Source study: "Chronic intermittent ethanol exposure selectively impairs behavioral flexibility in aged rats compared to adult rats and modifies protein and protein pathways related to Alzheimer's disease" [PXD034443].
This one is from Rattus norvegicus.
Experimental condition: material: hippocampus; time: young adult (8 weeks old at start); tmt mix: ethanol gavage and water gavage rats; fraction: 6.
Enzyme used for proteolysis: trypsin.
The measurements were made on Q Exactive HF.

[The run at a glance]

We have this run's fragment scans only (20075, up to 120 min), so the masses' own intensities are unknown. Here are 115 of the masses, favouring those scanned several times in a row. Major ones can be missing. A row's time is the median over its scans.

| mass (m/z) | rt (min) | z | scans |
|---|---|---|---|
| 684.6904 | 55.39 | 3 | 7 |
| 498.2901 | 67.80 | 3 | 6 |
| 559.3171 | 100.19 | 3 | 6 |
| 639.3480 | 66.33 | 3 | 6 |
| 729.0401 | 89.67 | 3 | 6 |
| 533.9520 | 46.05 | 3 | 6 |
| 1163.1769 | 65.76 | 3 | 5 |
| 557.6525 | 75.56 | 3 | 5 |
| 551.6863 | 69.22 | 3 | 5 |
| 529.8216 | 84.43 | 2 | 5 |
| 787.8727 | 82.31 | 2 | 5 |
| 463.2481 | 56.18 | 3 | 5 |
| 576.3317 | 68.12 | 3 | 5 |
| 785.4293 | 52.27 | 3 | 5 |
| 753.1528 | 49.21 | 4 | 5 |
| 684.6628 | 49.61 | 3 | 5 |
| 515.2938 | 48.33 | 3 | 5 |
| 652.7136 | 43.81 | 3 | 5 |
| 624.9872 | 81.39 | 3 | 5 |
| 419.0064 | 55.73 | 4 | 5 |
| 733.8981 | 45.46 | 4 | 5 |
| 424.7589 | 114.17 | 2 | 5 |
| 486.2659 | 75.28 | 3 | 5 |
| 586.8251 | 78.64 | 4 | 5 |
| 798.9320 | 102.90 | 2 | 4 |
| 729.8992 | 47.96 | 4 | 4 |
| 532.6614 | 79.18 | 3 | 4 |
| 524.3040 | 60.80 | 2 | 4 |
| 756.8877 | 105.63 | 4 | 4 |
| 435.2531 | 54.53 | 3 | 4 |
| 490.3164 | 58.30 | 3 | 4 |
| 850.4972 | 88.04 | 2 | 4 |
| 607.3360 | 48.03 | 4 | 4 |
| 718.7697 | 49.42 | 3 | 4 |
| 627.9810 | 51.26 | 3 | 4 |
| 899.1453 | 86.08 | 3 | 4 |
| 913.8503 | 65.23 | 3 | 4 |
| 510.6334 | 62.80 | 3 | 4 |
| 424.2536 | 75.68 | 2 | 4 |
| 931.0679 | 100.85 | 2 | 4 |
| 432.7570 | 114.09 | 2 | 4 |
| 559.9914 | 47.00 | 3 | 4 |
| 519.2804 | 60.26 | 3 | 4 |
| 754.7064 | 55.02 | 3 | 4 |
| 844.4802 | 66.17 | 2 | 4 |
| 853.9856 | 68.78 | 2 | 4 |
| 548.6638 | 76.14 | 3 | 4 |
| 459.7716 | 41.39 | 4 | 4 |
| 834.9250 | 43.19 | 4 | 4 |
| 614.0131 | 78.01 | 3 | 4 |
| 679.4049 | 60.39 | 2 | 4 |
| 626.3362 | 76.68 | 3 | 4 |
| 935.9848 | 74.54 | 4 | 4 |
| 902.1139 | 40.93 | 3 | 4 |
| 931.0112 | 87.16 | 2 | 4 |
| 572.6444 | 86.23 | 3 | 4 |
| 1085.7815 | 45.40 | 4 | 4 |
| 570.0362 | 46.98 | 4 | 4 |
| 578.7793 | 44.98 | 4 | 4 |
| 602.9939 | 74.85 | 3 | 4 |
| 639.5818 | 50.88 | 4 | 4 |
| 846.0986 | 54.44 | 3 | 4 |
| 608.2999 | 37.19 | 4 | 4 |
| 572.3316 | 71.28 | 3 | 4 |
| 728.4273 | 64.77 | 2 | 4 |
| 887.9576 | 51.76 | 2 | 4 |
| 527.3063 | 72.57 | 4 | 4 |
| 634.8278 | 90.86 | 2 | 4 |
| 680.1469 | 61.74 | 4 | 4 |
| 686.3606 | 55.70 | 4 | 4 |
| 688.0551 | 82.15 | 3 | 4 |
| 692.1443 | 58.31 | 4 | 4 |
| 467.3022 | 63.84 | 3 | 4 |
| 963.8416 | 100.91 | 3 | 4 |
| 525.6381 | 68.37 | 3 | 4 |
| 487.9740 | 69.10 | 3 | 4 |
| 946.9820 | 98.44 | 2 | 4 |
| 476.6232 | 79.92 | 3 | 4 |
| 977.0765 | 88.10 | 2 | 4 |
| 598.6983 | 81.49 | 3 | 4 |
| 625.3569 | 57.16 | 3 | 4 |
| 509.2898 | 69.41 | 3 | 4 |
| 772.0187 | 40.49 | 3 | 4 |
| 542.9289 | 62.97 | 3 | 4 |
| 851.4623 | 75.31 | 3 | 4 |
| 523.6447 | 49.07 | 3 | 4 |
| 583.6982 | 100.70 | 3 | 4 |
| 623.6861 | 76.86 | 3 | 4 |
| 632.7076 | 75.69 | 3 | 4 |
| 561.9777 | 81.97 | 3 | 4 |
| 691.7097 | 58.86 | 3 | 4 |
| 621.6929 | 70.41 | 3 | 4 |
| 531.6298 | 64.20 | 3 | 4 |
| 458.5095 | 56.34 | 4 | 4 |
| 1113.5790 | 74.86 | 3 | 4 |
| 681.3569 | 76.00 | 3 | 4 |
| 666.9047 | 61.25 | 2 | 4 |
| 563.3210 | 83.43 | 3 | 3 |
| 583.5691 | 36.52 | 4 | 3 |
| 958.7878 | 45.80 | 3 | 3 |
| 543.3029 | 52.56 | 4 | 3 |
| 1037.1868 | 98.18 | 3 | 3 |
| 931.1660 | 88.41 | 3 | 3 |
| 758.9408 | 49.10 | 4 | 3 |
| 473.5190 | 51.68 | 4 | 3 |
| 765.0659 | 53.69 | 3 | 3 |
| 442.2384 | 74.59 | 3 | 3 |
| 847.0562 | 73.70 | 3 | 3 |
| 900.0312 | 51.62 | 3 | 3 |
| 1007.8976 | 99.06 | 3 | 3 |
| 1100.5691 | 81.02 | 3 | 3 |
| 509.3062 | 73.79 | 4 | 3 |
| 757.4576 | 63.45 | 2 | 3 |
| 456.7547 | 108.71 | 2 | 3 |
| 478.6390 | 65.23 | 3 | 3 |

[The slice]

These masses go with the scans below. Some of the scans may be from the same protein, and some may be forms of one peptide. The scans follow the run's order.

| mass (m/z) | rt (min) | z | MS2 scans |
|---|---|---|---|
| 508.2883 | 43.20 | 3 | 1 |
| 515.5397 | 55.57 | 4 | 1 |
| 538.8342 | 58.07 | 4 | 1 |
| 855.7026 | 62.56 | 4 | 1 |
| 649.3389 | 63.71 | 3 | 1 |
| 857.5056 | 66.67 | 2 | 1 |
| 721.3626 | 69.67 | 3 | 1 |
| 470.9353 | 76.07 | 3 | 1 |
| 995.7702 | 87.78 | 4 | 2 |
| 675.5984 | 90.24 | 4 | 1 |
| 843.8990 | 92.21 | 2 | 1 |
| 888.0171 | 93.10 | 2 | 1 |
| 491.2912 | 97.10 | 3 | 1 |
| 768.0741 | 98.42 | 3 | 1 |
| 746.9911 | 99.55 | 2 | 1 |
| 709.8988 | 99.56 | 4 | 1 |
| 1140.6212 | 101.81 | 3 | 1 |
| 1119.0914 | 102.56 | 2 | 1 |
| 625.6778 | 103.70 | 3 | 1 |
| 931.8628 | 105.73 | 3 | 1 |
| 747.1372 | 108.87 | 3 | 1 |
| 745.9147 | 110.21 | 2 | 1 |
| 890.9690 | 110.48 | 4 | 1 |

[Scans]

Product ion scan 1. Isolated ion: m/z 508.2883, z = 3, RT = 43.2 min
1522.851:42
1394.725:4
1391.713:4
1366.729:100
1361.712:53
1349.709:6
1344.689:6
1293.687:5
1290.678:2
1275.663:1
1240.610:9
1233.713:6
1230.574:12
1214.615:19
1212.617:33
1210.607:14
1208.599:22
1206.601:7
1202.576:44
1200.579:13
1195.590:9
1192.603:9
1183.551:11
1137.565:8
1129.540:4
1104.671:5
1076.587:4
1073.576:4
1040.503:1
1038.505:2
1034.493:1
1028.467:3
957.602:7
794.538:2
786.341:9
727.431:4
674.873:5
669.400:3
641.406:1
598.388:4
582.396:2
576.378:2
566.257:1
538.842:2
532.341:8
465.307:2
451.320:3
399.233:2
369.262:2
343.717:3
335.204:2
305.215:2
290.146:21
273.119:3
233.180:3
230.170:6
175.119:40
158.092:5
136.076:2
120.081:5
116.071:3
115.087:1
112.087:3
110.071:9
Proposed peptide: [TMTpro]-K[TMTpro]GYFEDR
Reliability: confident, 99%
Also possible: none close
Protein: Glutamine synthetase (Glul, P09606)
What each peak is:
112.087	imm(R-17)
120.081	imm(F)
136.076	imm(Y)
158.092	y1-17
175.119	y1
273.119	y2-17
290.146	y2
305.215	cleaved tag
369.262	b1^2
566.257	y4
674.873	b6^2
786.341	y6
794.538	b2
957.602	b3
1104.671	b4
1233.713	b5
1522.851	parent

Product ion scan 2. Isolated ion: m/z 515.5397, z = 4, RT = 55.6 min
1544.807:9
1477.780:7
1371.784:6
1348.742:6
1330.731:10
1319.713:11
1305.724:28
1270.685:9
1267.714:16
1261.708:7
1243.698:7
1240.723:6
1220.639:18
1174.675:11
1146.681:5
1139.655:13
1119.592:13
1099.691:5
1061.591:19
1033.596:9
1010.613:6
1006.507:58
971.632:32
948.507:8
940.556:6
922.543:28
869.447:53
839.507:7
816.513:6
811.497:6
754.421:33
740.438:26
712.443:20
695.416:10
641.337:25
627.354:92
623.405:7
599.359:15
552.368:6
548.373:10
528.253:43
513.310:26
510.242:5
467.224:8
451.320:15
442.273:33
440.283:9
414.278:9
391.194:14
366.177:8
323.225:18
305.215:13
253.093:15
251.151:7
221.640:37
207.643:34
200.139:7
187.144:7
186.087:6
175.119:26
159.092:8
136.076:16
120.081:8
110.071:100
Proposed peptide: [TMTpro]-HANIVTLHDLIHTDR
Reliability: confident, 99%
Also possible: none close
Protein: Cyclin-dependent kinase 18 (Cdk18, O35832)
What each peak is:
110.071	imm(H)
175.119	y1
186.087	internal-AN
221.640	b1^2
251.151	internal-LH
253.093	internal-HD
305.215	cleaved tag
366.177	internal-LHD
391.194	y3
414.278	a1
442.273	b1
467.224	internal-TLHD
510.242	y4-18
513.310	b2
528.253	y4
599.359	a3
627.354	b3
641.337	y5
712.443	a4
740.438	b4
754.421	y6
839.507	b5
869.447	y7
922.543	b6-18
940.556	b6
1006.507	y8
1119.592	y9
1220.639	y10
1305.724	b9
1319.713	y11

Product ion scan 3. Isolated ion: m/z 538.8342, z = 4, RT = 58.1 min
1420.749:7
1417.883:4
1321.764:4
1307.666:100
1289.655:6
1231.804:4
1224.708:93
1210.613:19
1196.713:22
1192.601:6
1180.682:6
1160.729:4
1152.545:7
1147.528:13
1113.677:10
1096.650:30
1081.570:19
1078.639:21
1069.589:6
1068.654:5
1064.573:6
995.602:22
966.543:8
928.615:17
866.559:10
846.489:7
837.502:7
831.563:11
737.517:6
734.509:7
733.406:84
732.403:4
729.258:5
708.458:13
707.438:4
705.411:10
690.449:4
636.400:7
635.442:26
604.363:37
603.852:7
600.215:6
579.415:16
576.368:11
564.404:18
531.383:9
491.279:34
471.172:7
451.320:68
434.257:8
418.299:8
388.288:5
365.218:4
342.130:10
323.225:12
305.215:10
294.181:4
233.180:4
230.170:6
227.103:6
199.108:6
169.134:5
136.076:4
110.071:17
Proposed peptide: [TMTpro]-K[TMTpro]EETQPPVALK[TMTpro]
Reliability: confident, 99%
Also possible: none close
Protein: SERPINE1 mRNA-binding protein 1 (Serbp1, Q6AXS5)
What each peak is:
294.181	internal-PPV
305.215	cleaved tag
365.218	internal-PPVA
451.320	y1
564.404	y2
603.852	b5-18^2
635.442	y3
734.509	y4
737.517	b1
831.563	y5
866.559	b2
928.615	y6
995.602	b3
1068.654	a4
1078.639	b4-18
1096.650	b4
1196.713	a5
1224.708	b5
1321.764	b6

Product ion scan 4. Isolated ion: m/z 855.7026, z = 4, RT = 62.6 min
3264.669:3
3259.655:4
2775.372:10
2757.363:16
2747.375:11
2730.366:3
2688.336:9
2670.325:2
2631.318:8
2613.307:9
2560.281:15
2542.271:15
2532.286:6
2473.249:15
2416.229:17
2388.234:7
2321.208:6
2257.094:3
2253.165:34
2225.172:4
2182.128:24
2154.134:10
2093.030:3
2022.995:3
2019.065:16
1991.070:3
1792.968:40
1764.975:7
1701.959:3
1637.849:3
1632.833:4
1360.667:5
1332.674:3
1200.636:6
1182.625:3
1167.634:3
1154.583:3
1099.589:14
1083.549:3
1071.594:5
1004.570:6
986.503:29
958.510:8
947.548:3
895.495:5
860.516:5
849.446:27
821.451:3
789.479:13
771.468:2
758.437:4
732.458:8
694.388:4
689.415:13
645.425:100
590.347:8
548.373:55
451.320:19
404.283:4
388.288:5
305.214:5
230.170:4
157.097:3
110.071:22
Proposed peptide: [TMTpro]-VGEVC[Carbamidomethyl]HITC[Carbamidomethyl]K[TMTpro]PEYAYGSAGSPPK[TMTpro]
Reliability: confident, 99%
Also possible: none close
Protein: Peptidyl-prolyl cis-trans isomerase FKBP4 (Fkbp4, Q9QVC8)
What each peak is:
110.071	imm(H)
305.214	cleaved tag
404.283	b1
451.320	y1
548.373	y2
590.347	b3
645.425	y3
689.415	b4
694.388	internal-TC[Carbamidomethyl]K[TMTpro]
732.458	y4
771.468	y5-18
789.479	y5
821.451	a5
849.446	b5
860.516	y6
947.548	y7
958.510	a6
986.503	b6
1004.570	y8
1071.594	a7
1099.589	b7
1167.634	y9
1182.625	b8-18
1200.636	b8
1332.674	a9
1360.667	b9
1764.975	a10
1792.968	b10
1991.070	a12
2019.065	b12
2154.134	a13
2182.128	b13
2225.172	a14
2253.165	b14
2321.208	y16
2388.234	a15
2416.229	b15
2473.249	b16
2532.286	a17
2542.271	b17-18
2560.281	b17
2613.307	b18-18
2631.318	b18
2670.325	b19-18
2688.336	b19
2747.375	a20
2757.363	b20-18
2775.372	b20

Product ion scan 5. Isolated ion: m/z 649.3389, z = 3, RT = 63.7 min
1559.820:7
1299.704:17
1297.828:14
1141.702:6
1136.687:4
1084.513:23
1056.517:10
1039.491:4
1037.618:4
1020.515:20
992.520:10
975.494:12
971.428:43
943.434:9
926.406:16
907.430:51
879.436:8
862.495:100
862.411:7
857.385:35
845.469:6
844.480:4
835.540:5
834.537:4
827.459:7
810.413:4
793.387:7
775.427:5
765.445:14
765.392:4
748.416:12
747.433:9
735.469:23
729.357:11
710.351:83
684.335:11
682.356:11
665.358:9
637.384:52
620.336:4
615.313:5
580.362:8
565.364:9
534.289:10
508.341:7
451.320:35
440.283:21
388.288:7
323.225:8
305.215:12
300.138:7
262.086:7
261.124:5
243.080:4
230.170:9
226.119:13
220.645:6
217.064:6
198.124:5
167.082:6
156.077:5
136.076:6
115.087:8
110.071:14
Proposed peptide: [TMTpro]-Q[Ammonia-loss]MYM[Oxidation]NLPQGEK[TMTpro]
Reliability: leaning, 70%
Also possible: none close
Protein: Glutamine synthetase (Glul, P09606), if the peptide is right
What each peak is:
136.076	imm(Y)
198.124	internal-PQ-28
226.119	internal-PQ
262.086	internal-M[Oxidation]N
305.215	cleaved tag
451.320	y1
580.362	y2
637.384	y3
682.356	a3
710.351	b3
747.433	y4-18
748.416	y4-17
765.445	y4
793.387	b4-64
844.480	y5-18
845.469	y5-17
857.385	b4
862.495	y5
907.430	b5-64
943.434	a5
971.428	b5
1020.515	b6-64
1056.517	a6
1084.513	b6

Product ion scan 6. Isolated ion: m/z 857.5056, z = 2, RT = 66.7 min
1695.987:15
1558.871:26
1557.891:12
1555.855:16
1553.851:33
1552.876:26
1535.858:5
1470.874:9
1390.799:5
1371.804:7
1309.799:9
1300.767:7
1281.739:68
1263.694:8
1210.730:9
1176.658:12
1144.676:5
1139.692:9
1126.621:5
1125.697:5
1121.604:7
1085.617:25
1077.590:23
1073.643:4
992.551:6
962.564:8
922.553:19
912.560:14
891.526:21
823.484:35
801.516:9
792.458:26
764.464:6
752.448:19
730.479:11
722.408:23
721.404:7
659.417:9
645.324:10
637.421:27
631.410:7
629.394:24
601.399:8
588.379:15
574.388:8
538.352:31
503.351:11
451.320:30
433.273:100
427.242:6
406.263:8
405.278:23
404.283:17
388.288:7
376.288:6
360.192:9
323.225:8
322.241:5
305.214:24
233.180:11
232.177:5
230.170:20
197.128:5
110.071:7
Proposed peptide: [TMTpro]-QPVYVADVSK[TMTpro]
Reliability: confident, 99%
Also possible: none close
Protein: NADH dehydrogenase [ubiquinone] 1 alpha subcomplex subunit 9, mitochondrial (Ndufa9, Q5BK63)
What each peak is:
197.128	internal-PV
305.214	cleaved tag
360.192	internal-PVY
405.278	a1
433.273	b1
451.320	y1
538.352	y2
601.399	a3
629.394	b3
637.421	y3
645.324	internal-PVYVAD
752.448	y4
764.464	a4
792.458	b4
823.484	y5
891.526	b5
922.553	y6
962.564	b6
1077.590	b7
1085.617	y7
1176.658	b8
1263.694	b9
1281.739	y9

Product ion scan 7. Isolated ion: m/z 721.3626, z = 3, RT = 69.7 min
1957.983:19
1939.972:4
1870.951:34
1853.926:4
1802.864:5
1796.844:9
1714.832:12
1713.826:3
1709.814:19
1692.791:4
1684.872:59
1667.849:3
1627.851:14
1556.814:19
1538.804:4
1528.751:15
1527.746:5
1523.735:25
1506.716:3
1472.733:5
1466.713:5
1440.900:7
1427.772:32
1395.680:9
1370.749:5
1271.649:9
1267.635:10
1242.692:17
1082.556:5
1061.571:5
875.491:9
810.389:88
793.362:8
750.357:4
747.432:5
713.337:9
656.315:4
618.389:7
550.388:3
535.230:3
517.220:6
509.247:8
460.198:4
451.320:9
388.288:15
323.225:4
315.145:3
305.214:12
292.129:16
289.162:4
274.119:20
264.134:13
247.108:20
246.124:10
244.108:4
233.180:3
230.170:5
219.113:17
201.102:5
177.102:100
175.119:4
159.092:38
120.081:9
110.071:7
Proposed peptide: unassigned

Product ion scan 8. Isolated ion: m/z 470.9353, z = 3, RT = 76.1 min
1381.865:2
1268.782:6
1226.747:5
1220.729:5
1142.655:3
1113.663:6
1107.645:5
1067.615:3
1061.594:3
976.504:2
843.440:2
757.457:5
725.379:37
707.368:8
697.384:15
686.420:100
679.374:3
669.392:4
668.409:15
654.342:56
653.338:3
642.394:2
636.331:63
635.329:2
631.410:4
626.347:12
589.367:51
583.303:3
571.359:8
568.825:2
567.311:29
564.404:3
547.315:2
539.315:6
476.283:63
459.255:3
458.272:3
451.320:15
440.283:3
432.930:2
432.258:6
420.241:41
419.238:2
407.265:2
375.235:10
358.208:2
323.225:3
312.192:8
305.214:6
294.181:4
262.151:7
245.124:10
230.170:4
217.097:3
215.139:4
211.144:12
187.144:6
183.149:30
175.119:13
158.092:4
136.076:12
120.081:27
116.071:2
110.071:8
Proposed peptide: [TMTpro]-DFSAPLTISR
Reliability: confident, 99%
Also possible: none close
Protein: PDZ and LIM domain protein 4 (Pdlim4, P36202)
What each peak is:
120.081	imm(F)
158.092	y1-17
175.119	y1
183.149	internal-PL-28
187.144	internal-LT-28
211.144	internal-PL
215.139	internal-LT
245.124	y2-17
262.151	y2
294.181	internal-PLT-18
305.214	cleaved tag
312.192	internal-PLT
358.208	y3-17
375.235	y3
420.241	b1
458.272	y4-18
459.255	y4-17
476.283	y4
539.315	a2
567.311	b2
571.359	y5-18
589.367	y5
626.347	a3
636.331	b3-18
654.342	b3
668.409	y6-18
669.392	y6-17
686.420	y6
697.384	a4
707.368	b4-18
725.379	b4
757.457	y7

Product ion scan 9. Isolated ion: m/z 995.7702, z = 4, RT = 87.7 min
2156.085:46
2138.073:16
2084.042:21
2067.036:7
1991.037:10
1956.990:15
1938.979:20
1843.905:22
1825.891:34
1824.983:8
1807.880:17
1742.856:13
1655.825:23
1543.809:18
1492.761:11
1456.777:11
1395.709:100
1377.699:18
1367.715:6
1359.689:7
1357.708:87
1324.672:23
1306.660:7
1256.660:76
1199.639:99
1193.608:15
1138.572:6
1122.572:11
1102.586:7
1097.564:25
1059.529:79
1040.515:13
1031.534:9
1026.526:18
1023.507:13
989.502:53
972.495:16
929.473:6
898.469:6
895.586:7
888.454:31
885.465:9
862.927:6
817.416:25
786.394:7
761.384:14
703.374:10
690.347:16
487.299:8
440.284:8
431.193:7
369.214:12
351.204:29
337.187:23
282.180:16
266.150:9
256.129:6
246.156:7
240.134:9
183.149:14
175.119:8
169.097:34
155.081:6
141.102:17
Proposed peptide: [TMTpro]-TTAGSYSSPPAAPYSTLQAPALSVTGPITANSEQIAR
Reliability: confident, 99%
Also possible: none close
Protein: Target of myb1 like 2 membrane trafficking protein (Tom1l2, A0A8I5ZP70)
What each peak is:
141.102	internal-PA-28
155.081	internal-GP
169.097	internal-PA
175.119	y1
240.134	internal-PAA
246.156	y2
256.129	internal-TGP
266.150	internal-PPA
282.180	internal-PAL
337.187	internal-PPAA
369.214	internal-PALS
487.299	y4
690.347	internal-PYSTLQ
703.374	y6
817.416	y7
885.465	b6
888.454	y8
972.495	b7
989.502	y9
1031.534	a8
1059.529	b8
1102.586	y10
1138.572	b9-18
1199.639	y11
1256.660	y12
1306.660	b11-18
1324.672	b11
1357.708	y13
1367.715	a12
1377.699	b12-18
1395.709	b12
1456.777	y14
1492.761	b13
1543.809	y15
1655.825	b14
1742.856	b15
1824.983	y18
1825.891	b16-18
1843.905	b16
1938.979	b17-18
1956.990	b17
2067.036	b18-18
2138.073	b19-18
2156.085	b19

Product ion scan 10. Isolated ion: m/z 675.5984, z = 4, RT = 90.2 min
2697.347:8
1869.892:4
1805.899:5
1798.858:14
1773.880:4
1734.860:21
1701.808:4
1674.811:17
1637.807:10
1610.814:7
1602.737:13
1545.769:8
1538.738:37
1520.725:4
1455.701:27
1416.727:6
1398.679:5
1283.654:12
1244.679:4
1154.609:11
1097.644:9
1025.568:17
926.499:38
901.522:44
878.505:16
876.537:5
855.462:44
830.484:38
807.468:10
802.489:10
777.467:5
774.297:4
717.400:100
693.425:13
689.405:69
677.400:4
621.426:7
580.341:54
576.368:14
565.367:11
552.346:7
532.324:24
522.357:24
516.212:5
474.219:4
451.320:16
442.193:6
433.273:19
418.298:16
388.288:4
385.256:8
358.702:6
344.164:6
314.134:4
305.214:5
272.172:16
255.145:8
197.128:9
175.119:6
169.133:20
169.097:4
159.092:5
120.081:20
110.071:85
Proposed peptide: [TMTpro]-QFHLAPVM[Oxidation]GDEEVAHWFLPR
Reliability: confident, 99%
Also possible: none close
Protein: Glycylpeptide N-tetradecanoyltransferase (Nmt2, A0A8I5ZLL5)
What each peak is:
110.071	imm(H)
120.081	imm(F)
159.092	imm(W)
169.097	internal-AP
169.133	internal-PV-28
175.119	y1
197.128	internal-PV
255.145	y2-17
272.172	y2
305.214	cleaved tag
344.164	internal-PVM[Oxidation]
385.256	y3
433.273	b1
516.212	internal-PVM[Oxidation]GD
532.324	y4
552.346	a2
580.341	b2
689.405	a3
717.400	b3
802.489	a4
830.484	b4
855.462	y6
901.522	b5
926.499	y7
1025.568	y8
1097.644	b7
1154.609	y9
1244.679	b8
1283.654	y10
1398.679	y11
1416.727	b10
1455.701	y12
1538.738	y13-64
1545.769	b11
1602.737	y13
1610.814	b12-64
1637.807	y14-64
1674.811	b12
1701.808	y14
1734.860	y15-64
1773.880	b13
1798.858	y15
1805.899	y16-64
1869.892	y16

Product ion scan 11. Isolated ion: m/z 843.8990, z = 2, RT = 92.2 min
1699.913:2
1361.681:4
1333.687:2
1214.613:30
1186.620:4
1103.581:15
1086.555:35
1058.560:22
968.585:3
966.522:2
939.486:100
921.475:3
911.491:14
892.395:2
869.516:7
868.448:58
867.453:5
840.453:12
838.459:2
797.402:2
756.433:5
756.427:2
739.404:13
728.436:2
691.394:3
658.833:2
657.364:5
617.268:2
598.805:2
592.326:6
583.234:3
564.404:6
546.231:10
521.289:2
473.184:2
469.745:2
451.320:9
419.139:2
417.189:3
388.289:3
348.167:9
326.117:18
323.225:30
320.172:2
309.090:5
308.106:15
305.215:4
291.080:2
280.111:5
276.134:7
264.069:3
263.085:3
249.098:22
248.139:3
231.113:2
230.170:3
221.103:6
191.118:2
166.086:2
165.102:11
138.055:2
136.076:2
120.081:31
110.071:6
Proposed peptide: no reliable match

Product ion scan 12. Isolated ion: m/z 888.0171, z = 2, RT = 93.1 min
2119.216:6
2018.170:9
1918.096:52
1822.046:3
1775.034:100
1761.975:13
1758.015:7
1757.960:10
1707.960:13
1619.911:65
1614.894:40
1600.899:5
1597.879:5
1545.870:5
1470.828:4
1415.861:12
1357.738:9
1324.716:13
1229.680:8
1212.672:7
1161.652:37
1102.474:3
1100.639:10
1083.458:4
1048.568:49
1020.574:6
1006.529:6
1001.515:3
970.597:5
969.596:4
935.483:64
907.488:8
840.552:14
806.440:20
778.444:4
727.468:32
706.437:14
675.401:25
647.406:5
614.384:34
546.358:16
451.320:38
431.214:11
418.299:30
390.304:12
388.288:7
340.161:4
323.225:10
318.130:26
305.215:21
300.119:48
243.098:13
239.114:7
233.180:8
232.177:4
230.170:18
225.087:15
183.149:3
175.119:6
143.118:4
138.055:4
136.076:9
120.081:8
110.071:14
Proposed peptide: [TMTpro]-LQEMEILYK[TMTpro]
Reliability: confident, 99%
Also possible: none close
Protein: Kinesin-like protein KIF1B (Kif1b, O88658)
What each peak is:
136.076	imm(Y)
305.215	cleaved tag
390.304	a1
418.299	b1
451.320	y1
546.358	b2
614.384	y2
647.406	a3
675.401	b3
727.468	y3
778.444	a4
806.440	b4
840.552	y4
907.488	a5
935.483	b5
969.596	y5
970.597	y5+i
1020.574	a6
1048.568	b6
1100.639	y6
1161.652	b7
1229.680	y7
1324.716	b8
1357.738	y8
1775.034	parent

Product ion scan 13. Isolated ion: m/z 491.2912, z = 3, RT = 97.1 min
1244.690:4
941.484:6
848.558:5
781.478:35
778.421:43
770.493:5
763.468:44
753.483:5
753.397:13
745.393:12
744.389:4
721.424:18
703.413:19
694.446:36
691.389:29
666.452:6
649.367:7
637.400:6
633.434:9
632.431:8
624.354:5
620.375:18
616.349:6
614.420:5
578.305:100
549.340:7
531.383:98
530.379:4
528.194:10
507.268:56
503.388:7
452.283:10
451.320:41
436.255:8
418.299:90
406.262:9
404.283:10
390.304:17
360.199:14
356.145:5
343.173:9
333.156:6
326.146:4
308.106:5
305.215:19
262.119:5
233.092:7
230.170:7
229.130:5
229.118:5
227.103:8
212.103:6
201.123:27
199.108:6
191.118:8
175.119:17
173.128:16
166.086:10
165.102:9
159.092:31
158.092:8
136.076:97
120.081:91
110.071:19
Proposed peptide: [TMTpro]-LLYSLAFNAR
Reliability: confident, 99%
Also possible: none close
Protein: Ubiquitin-protein ligase E3C (Ube3c, D3ZHB7)
What each peak is:
120.081	imm(F)
136.076	imm(Y)
158.092	y1-17
173.128	internal-SL-28
175.119	y1
201.123	internal-SL
229.130	y2-17
262.119	internal-FN
305.215	cleaved tag
333.156	internal-AFN
343.173	y3-17
360.199	y3
390.304	a1
418.299	b1
503.388	a2
507.268	y4
531.383	b2
578.305	y5
666.452	a3
691.389	y6
694.446	b3
753.483	a4
763.468	b4-18
778.421	y7
781.478	b4
941.484	y8

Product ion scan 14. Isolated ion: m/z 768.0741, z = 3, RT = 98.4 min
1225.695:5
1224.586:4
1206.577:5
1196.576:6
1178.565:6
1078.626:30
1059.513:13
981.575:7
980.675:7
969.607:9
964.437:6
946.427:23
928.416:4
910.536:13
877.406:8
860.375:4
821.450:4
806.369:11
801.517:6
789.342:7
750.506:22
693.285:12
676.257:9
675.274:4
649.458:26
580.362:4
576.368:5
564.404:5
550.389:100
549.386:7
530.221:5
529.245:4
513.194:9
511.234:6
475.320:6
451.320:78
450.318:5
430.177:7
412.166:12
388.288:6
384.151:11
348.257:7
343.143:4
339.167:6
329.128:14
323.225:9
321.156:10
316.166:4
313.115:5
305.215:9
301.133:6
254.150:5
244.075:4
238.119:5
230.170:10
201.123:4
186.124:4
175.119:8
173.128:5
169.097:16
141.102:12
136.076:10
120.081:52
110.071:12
Proposed peptide: QSNAEYLASLFPAC[Carbamidomethyl]TVVK[TMTpro]
Reliability: confident, 99%
Also possible: none close
Protein: Metalloreductase STEAP3 (Steap3, Q5RKL5)
What each peak is:
120.081	imm(F)
136.076	imm(Y)
141.102	internal-PA-28
169.097	internal-PA
173.128	internal-SL-28
201.123	internal-SL
305.215	cleaved tag
313.115	b3-17
316.166	internal-FPA
329.128	internal-PAC[Carbamidomethyl]
384.151	b4-17
430.177	internal-PAC[Carbamidomethyl]T
451.320	y1
513.194	b5-17
529.245	internal-PAC[Carbamidomethyl]TV
530.221	b5
550.389	y2
649.458	y3
675.274	b6-18
676.257	b6-17
693.285	b6
750.506	y4
789.342	b7-17
806.369	b7
860.375	b8-17
877.406	b8
910.536	y5
946.427	b9-18
964.437	b9
981.575	y6
1059.513	b10-18
1078.626	y7
1206.577	b11-18
1224.586	b11
1225.695	y8

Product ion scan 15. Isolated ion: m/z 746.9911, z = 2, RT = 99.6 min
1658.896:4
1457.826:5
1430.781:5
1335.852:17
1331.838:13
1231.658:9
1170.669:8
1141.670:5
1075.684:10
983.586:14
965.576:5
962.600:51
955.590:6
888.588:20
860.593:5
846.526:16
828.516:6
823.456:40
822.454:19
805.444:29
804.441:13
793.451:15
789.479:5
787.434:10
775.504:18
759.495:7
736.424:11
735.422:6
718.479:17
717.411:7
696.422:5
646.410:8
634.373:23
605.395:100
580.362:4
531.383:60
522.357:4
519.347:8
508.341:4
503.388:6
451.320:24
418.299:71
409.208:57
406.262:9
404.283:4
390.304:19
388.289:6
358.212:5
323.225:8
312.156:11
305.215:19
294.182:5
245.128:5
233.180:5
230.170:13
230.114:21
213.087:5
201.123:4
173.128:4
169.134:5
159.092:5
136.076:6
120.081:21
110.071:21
Proposed peptide: [TMTpro]-IIPFLPGK[TMTpro]
Reliability: confident, 99%
Also possible: none close
Protein: SH3 and PX domains 2A (Sh3pxd2a, A0ABK0LP68)
What each peak is:
120.081	imm(F)
245.128	internal-PF
305.215	cleaved tag
358.212	internal-IPF
390.304	a1
418.299	b1
451.320	y1
503.388	a2
508.341	y2
531.383	b2
605.395	y3
718.479	y4
775.504	b4
860.593	a5
888.588	b5
962.600	y6
1075.684	y7

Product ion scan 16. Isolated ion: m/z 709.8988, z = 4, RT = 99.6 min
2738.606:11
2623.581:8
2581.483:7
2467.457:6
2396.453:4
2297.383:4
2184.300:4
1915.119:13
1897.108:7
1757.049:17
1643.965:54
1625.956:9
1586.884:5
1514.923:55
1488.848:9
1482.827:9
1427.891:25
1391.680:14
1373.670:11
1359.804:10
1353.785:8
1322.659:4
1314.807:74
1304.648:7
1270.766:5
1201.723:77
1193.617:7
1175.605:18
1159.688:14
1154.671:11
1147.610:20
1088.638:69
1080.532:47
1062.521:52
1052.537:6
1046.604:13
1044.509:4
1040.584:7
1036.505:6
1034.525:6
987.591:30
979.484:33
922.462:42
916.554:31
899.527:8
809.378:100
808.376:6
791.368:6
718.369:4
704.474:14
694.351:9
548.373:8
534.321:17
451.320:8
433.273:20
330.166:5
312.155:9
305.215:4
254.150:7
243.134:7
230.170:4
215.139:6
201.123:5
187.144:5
Proposed peptide: [TMTpro]-QTC[Carbamidomethyl]DLGTLESLLLTAPDRPK[TMTpro]
Reliability: confident, 99%
Also possible: none close
Protein: UDP-glucose:glycoprotein glucosyltransferase 1 (Uggt1, Q9JLA3)
What each peak is:
187.144	internal-TL-28
201.123	internal-SL
215.139	internal-TL
243.134	internal-LE
305.215	cleaved tag
312.155	internal-LES-18
330.166	internal-LES
433.273	b1
451.320	y1
534.321	b2
548.373	y2
694.351	b3
704.474	y3
791.368	b4-18
809.378	b4
899.527	y5-17
916.554	y5
922.462	b5
979.484	b6
987.591	y6
1052.537	a7
1062.521	b7-18
1080.532	b7
1088.638	y7
1175.605	b8-18
1193.617	b8
1201.723	y8
1304.648	b9-18
1314.807	y9
1322.659	b9
1391.680	b10-18
1427.891	y10
1514.923	y11
1625.956	y12-18
1643.965	y12
1757.049	y13
1897.108	y15-18
1915.119	y15

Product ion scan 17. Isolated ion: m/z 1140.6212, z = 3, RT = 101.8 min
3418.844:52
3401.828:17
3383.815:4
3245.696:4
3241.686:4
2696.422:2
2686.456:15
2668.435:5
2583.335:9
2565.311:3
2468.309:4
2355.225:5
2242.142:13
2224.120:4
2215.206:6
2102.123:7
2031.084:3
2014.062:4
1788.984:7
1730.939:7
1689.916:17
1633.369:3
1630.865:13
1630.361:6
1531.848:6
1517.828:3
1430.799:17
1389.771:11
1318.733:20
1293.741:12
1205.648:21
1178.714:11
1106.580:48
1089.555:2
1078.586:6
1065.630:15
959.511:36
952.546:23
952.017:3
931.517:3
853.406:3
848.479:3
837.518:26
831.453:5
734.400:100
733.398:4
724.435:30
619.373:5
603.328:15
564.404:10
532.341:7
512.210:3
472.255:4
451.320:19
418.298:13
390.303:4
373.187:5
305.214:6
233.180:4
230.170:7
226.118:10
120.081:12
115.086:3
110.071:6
Proposed peptide: [TMTpro]-LNSDPQFVLAQNVGTTHDLLDIC[Carbamidomethyl]LK[TMTpro]
Reliability: confident, 99%
Also possible: none close
Protein: Bleomycin hydrolase (Blmh, P70645)
What each peak is:
110.071	imm(H)
120.081	imm(F)
226.118	internal-PQ
305.214	cleaved tag
373.187	internal-PQF
390.303	a1
418.298	b1
451.320	y1
472.255	internal-PQFV
532.341	b2
564.404	y2
619.373	b3
724.435	y3
734.400	b4
831.453	b5
837.518	y4
931.517	a6
952.017	y14^2
952.546	y5
959.511	b6
1065.630	y6
1078.586	a7
1089.555	b7-17
1106.580	b7
1178.714	y7
1205.648	b8
1293.741	y8
1318.733	b9
1389.771	b10
1430.799	y9
1517.828	b11
1531.848	y10
1689.916	y12
1730.939	b13
1788.984	y13
2014.062	y15-17
2031.084	y15
2102.123	y16
2215.206	y17
2224.120	b18-18
2242.142	b18
2355.225	b19
2468.309	b20
2565.311	b21-18
2583.335	b21
2668.435	y21-18
2686.456	y21
2696.422	b22

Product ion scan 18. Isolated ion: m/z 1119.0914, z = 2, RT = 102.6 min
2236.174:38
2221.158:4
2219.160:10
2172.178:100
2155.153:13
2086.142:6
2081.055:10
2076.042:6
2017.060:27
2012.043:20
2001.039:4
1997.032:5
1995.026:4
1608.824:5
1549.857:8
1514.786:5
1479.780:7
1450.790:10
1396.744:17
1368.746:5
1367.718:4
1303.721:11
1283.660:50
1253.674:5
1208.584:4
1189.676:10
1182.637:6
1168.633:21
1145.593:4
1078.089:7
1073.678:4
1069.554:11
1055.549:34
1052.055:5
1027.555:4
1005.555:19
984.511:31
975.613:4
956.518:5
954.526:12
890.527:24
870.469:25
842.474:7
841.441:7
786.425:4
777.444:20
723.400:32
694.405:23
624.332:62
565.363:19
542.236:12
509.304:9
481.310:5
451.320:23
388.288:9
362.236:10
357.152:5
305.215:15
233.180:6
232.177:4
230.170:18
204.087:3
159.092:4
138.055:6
Proposed peptide: [TMTpro]-GFDVFNALDLM[Oxidation]ENK[TMTpro]
Reliability: confident, 99%
Also possible: none close
Protein: Glycylpeptide N-tetradecanoyltransferase (Nmt2, A0A8I5ZLL5)
What each peak is:
305.215	cleaved tag
362.236	b1
451.320	y1
481.310	a2
509.304	b2
565.363	y2
624.332	b3
694.405	y3
723.400	b4
777.444	y4-64
841.441	y4
842.474	a5
870.469	b5
890.527	y5-64
954.526	y5
956.518	a6
984.511	b6
1005.555	y6-64
1027.555	a7
1055.549	b7
1069.554	y6
1168.633	b8
1182.637	y7
1189.676	y8-64
1253.674	y8
1283.660	b9
1303.721	y9-64
1367.718	y9
1368.746	a10
1396.744	b10
1450.790	y10-64
1479.780	b11-64
1514.786	y10
1549.857	y11-64
1608.824	b12-64

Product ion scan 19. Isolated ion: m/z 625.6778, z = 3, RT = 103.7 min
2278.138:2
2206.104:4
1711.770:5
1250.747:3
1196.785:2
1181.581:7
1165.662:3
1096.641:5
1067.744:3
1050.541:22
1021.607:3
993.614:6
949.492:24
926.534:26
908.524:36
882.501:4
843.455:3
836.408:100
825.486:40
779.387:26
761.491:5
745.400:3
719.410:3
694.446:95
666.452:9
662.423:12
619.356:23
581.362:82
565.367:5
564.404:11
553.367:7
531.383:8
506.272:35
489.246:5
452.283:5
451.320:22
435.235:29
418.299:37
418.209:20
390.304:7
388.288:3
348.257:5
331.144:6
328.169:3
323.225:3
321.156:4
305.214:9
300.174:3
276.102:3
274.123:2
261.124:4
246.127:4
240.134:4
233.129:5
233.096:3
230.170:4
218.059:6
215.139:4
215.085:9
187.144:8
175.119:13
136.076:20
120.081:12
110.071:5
Proposed peptide: [TMTpro]-LYIMTLGC[Carbamidomethyl]LAPYR
Reliability: confident, 99%
Also possible: none close
Protein: N-alpha-acetyltransferase 50 (Naa50, A0A8I5ZQ10)
What each peak is:
136.076	imm(Y)
175.119	y1
187.144	internal-TL-28
215.085	internal-MT-18
215.139	internal-TL
218.059	internal-GC[Carbamidomethyl]
233.096	internal-MT
233.129	internal-PY-28
246.127	internal-C[Carbamidomethyl]L-28
261.124	internal-PY
274.123	internal-C[Carbamidomethyl]L
305.214	cleaved tag
321.156	y2-17
331.144	internal-LGC[Carbamidomethyl]
390.304	a1
418.209	y3-17
418.299	b1
435.235	y3
489.246	y4-17
506.272	y4
553.367	a2
581.362	b2
619.356	y5
666.452	a3
694.446	b3
779.387	y6
825.486	b4
836.408	y7
908.524	b5-18
926.534	b5
949.492	y8
1021.607	b6-18
1050.541	y9
1096.641	b7
1181.581	y10

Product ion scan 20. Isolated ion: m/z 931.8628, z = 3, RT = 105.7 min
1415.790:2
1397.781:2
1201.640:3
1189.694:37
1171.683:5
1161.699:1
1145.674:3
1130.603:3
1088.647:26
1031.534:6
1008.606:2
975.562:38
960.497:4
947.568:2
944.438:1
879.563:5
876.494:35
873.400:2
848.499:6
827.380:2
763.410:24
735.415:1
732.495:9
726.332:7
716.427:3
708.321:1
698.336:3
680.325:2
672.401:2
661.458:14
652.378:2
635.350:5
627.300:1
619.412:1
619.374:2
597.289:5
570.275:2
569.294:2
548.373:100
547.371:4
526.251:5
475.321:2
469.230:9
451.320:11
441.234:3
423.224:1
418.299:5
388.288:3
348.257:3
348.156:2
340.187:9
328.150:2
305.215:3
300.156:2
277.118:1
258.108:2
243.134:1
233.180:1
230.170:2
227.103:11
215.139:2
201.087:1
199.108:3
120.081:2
Proposed peptide: [TMTpro]-LGC[Carbamidomethyl]QIVLTPELEGAEFALPK[TMTpro]
Reliability: confident, 99%
Also possible: none close
Protein: Ferredoxin-2, mitochondrial (Fdx2, A6JNN6)
What each peak is:
120.081	imm(F)
199.108	internal-TP
201.087	internal-AE
215.139	internal-LT
227.103	internal-PE
243.134	internal-EL
258.108	internal-EGA
277.118	internal-EF
300.156	internal-LEG
305.215	cleaved tag
328.150	internal-TPE
340.187	internal-PEL
348.156	internal-AEF
418.299	b1
441.234	internal-LTPE
451.320	y1
469.230	internal-PELE
475.321	b2
526.251	internal-PELEG
548.373	y2
597.289	internal-PELEGA
635.350	b3
661.458	y3
732.495	y4
735.415	a4
763.410	b4
848.499	a5
876.494	b5
879.563	y5
947.568	a6
975.562	b6
1008.606	y6
1088.647	b7
1161.699	a8
1171.683	b8-18
1189.694	b8
1397.781	b10-18
1415.790	b10

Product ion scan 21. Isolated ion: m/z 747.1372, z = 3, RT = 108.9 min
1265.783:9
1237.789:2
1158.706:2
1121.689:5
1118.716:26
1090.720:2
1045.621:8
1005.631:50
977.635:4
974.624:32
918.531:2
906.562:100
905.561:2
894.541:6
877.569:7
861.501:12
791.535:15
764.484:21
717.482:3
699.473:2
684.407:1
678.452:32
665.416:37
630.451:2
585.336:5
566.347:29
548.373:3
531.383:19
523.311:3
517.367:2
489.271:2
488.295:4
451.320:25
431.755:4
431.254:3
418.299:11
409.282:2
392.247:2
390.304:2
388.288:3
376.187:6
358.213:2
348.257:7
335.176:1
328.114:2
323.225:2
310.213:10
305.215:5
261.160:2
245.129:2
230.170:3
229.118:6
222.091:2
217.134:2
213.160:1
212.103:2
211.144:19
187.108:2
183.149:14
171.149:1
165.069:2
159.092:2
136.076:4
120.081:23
Proposed peptide: [TMTpro]-ILFLDVLFPLVVDK[TMTpro]
Reliability: confident, 99%
Also possible: none close
Protein: UDP-glucose:glycoprotein glucosyltransferase 1 (Uggt1, Q9JLA3)
What each peak is:
120.081	imm(F)
183.149	internal-PL-28
211.144	internal-PL
213.160	internal-VL
217.134	internal-FP-28
229.118	internal-LD
245.129	internal-FP
261.160	internal-LF
305.215	cleaved tag
310.213	internal-PLV
358.213	internal-LFP
376.187	internal-FLD
390.304	a1
409.282	internal-PLVV
418.299	b1
451.320	y1
489.271	internal-LFLD
531.383	b2
566.347	y2
665.416	y3
678.452	b3
764.484	y4
791.535	b4
877.569	y5
906.562	b5
974.624	y6
977.635	a6
1005.631	b6
1090.720	a7
1118.716	b7
1121.689	y7
1237.789	a8
1265.783	b8

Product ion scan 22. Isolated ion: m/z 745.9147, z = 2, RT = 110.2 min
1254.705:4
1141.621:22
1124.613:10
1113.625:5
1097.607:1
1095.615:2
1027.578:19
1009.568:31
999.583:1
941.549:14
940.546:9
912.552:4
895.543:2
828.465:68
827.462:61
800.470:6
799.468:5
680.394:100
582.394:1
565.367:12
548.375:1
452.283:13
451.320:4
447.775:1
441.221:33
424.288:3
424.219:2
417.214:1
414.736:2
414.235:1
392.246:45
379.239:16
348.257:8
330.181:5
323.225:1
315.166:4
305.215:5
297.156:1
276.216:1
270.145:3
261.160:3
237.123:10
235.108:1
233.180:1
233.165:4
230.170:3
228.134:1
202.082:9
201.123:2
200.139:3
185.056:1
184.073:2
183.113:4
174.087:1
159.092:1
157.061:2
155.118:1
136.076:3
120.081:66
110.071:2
Proposed peptide: [TMTpro]-FLDFISNIFA
Reliability: confident, 99%
Also possible: none close
Protein: Phosphatidylinositol 5-phosphate 4-kinase type-2 gamma (Pip4k2c, O88370)
What each peak is:
120.081	imm(F)
174.087	internal-SN-28
183.113	internal-IS-18
184.073	internal-SN-18
200.139	internal-NI-28
201.123	internal-IS
202.082	internal-SN
228.134	internal-NI
233.165	internal-FI-28
237.123	y2
261.160	internal-FI
297.156	internal-ISN-18
305.215	cleaved tag
315.166	internal-ISN
424.288	a1
452.283	b1
565.367	b2
680.394	b3
799.468	a4
827.462	b4
912.552	a5
940.546	b5
999.583	a6
1009.568	b6-18
1027.578	b6
1113.625	a7
1141.621	b7
1254.705	b8

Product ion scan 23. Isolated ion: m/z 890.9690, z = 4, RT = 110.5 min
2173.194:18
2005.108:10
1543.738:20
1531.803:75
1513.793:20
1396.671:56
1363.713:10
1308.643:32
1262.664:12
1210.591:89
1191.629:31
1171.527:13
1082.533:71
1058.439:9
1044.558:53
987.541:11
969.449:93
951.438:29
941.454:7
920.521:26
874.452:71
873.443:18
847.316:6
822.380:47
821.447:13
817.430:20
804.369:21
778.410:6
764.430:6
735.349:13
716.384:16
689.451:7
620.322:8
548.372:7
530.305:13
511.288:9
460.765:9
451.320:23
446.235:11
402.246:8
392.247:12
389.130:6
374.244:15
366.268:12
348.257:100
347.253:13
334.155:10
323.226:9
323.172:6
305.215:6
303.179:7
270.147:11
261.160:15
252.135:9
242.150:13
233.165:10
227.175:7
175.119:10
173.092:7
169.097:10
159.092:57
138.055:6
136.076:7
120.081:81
Proposed peptide: [TMTpro]-AEDDSFLQWFLLFIPATAFGLGTWQVQR
Reliability: confident, 99%
Also possible: none close
Protein: Surfeit locus protein 1 (Surf1, Q9QXU2)
What each peak is:
120.081	imm(F)
159.092	imm(W)
169.097	internal-PA
173.092	internal-AT
175.119	y1
227.175	internal-LL
233.165	internal-FL-28
242.150	internal-LQ
252.135	internal-PAT-18
261.160	internal-FL
270.147	internal-PAT
303.179	y2
305.215	cleaved tag
334.155	internal-WF
348.257	a1
374.244	internal-FLL
402.246	y3
530.305	y4
620.322	b3
716.384	y5
735.349	b4
804.369	b5-18
817.430	y6
822.380	b5
874.452	y7
941.454	a6
951.438	b6-18
969.449	b6
987.541	y8
1044.558	y9
1082.533	b7
1191.629	y10
1210.591	b8
1262.664	y11
1363.713	y12
1396.671	b9
1513.793	y14-18
1531.803	y14
1543.738	b10

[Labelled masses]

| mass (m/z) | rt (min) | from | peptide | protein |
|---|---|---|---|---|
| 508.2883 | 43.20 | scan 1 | [TMTpro]-K[TMTpro]GYFEDR | Glul |
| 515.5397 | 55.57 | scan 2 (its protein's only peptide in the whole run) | [TMTpro]-HANIVTLHDLIHTDR | Cdk18 (rests on one peptide) |
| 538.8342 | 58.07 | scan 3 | [TMTpro]-K[TMTpro]EETQPPVALK[TMTpro] | Serbp1 |
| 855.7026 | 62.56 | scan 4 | [TMTpro]-VGEVC[Carbamidomethyl]HITC[Carbamidomethyl]K[TMTpro]PEYAYGSAGSPPK[TMTpro] | Fkbp4 |
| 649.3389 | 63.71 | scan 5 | [TMTpro]-Q[Ammonia-loss]MYM[Oxidation]NLPQGEK[TMTpro] (uncertain) | Glul, if the peptide is right |
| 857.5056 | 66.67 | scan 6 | [TMTpro]-QPVYVADVSK[TMTpro] | Ndufa9 |
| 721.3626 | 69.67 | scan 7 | unlabelled | - |
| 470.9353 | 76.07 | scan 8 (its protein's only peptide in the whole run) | [TMTpro]-DFSAPLTISR | Pdlim4 (rests on one peptide) |
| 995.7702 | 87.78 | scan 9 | [TMTpro]-TTAGSYSSPPAAPYSTLQAPALSVTGPITANSEQIAR | Tom1l2 |
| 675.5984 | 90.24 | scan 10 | [TMTpro]-QFHLAPVM[Oxidation]GDEEVAHWFLPR | Nmt2 |
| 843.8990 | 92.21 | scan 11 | unlabelled | - |
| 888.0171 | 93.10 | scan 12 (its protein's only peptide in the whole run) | [TMTpro]-LQEMEILYK[TMTpro] | Kif1b (rests on one peptide) |
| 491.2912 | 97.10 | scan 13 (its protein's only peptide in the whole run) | [TMTpro]-LLYSLAFNAR | Ube3c (rests on one peptide) |
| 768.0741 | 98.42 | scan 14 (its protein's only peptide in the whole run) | QSNAEYLASLFPAC[Carbamidomethyl]TVVK[TMTpro] | Steap3 (rests on one peptide) |
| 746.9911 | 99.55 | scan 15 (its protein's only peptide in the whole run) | [TMTpro]-IIPFLPGK[TMTpro] | Sh3pxd2a (rests on one peptide) |
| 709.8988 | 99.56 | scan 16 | [TMTpro]-QTC[Carbamidomethyl]DLGTLESLLLTAPDRPK[TMTpro] | Uggt1 |
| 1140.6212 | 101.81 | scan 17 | [TMTpro]-LNSDPQFVLAQNVGTTHDLLDIC[Carbamidomethyl]LK[TMTpro] | Blmh |
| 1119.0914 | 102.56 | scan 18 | [TMTpro]-GFDVFNALDLM[Oxidation]ENK[TMTpro] | Nmt2 |
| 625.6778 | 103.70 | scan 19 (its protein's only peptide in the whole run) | [TMTpro]-LYIMTLGC[Carbamidomethyl]LAPYR | Naa50 (rests on one peptide) |
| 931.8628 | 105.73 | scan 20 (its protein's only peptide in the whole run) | [TMTpro]-LGC[Carbamidomethyl]QIVLTPELEGAEFALPK[TMTpro] | Fdx2 (rests on one peptide) |
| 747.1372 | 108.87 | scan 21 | [TMTpro]-ILFLDVLFPLVVDK[TMTpro] | Uggt1 |
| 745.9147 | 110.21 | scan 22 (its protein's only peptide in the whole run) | [TMTpro]-FLDFISNIFA | Pip4k2c (rests on one peptide) |
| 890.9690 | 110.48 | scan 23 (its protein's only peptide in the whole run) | [TMTpro]-AEDDSFLQWFLLFIPATAFGLGTWQVQR | Surf1 (rests on one peptide) |

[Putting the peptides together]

- Scans 10 and 18: 2 peptides of Glycylpeptide N-tetradecanoyltransferase (Nmt2, A0A8I5ZLL5). These scans cover residues 392-411 and 479-492 of its 529 residues.
- Scans 16 and 21: 2 peptides of UDP-glucose:glycoprotein glucosyltransferase 1 (Uggt1, Q9JLA3). These scans cover residues 157-176 and 1340-1353 of its 1551 residues.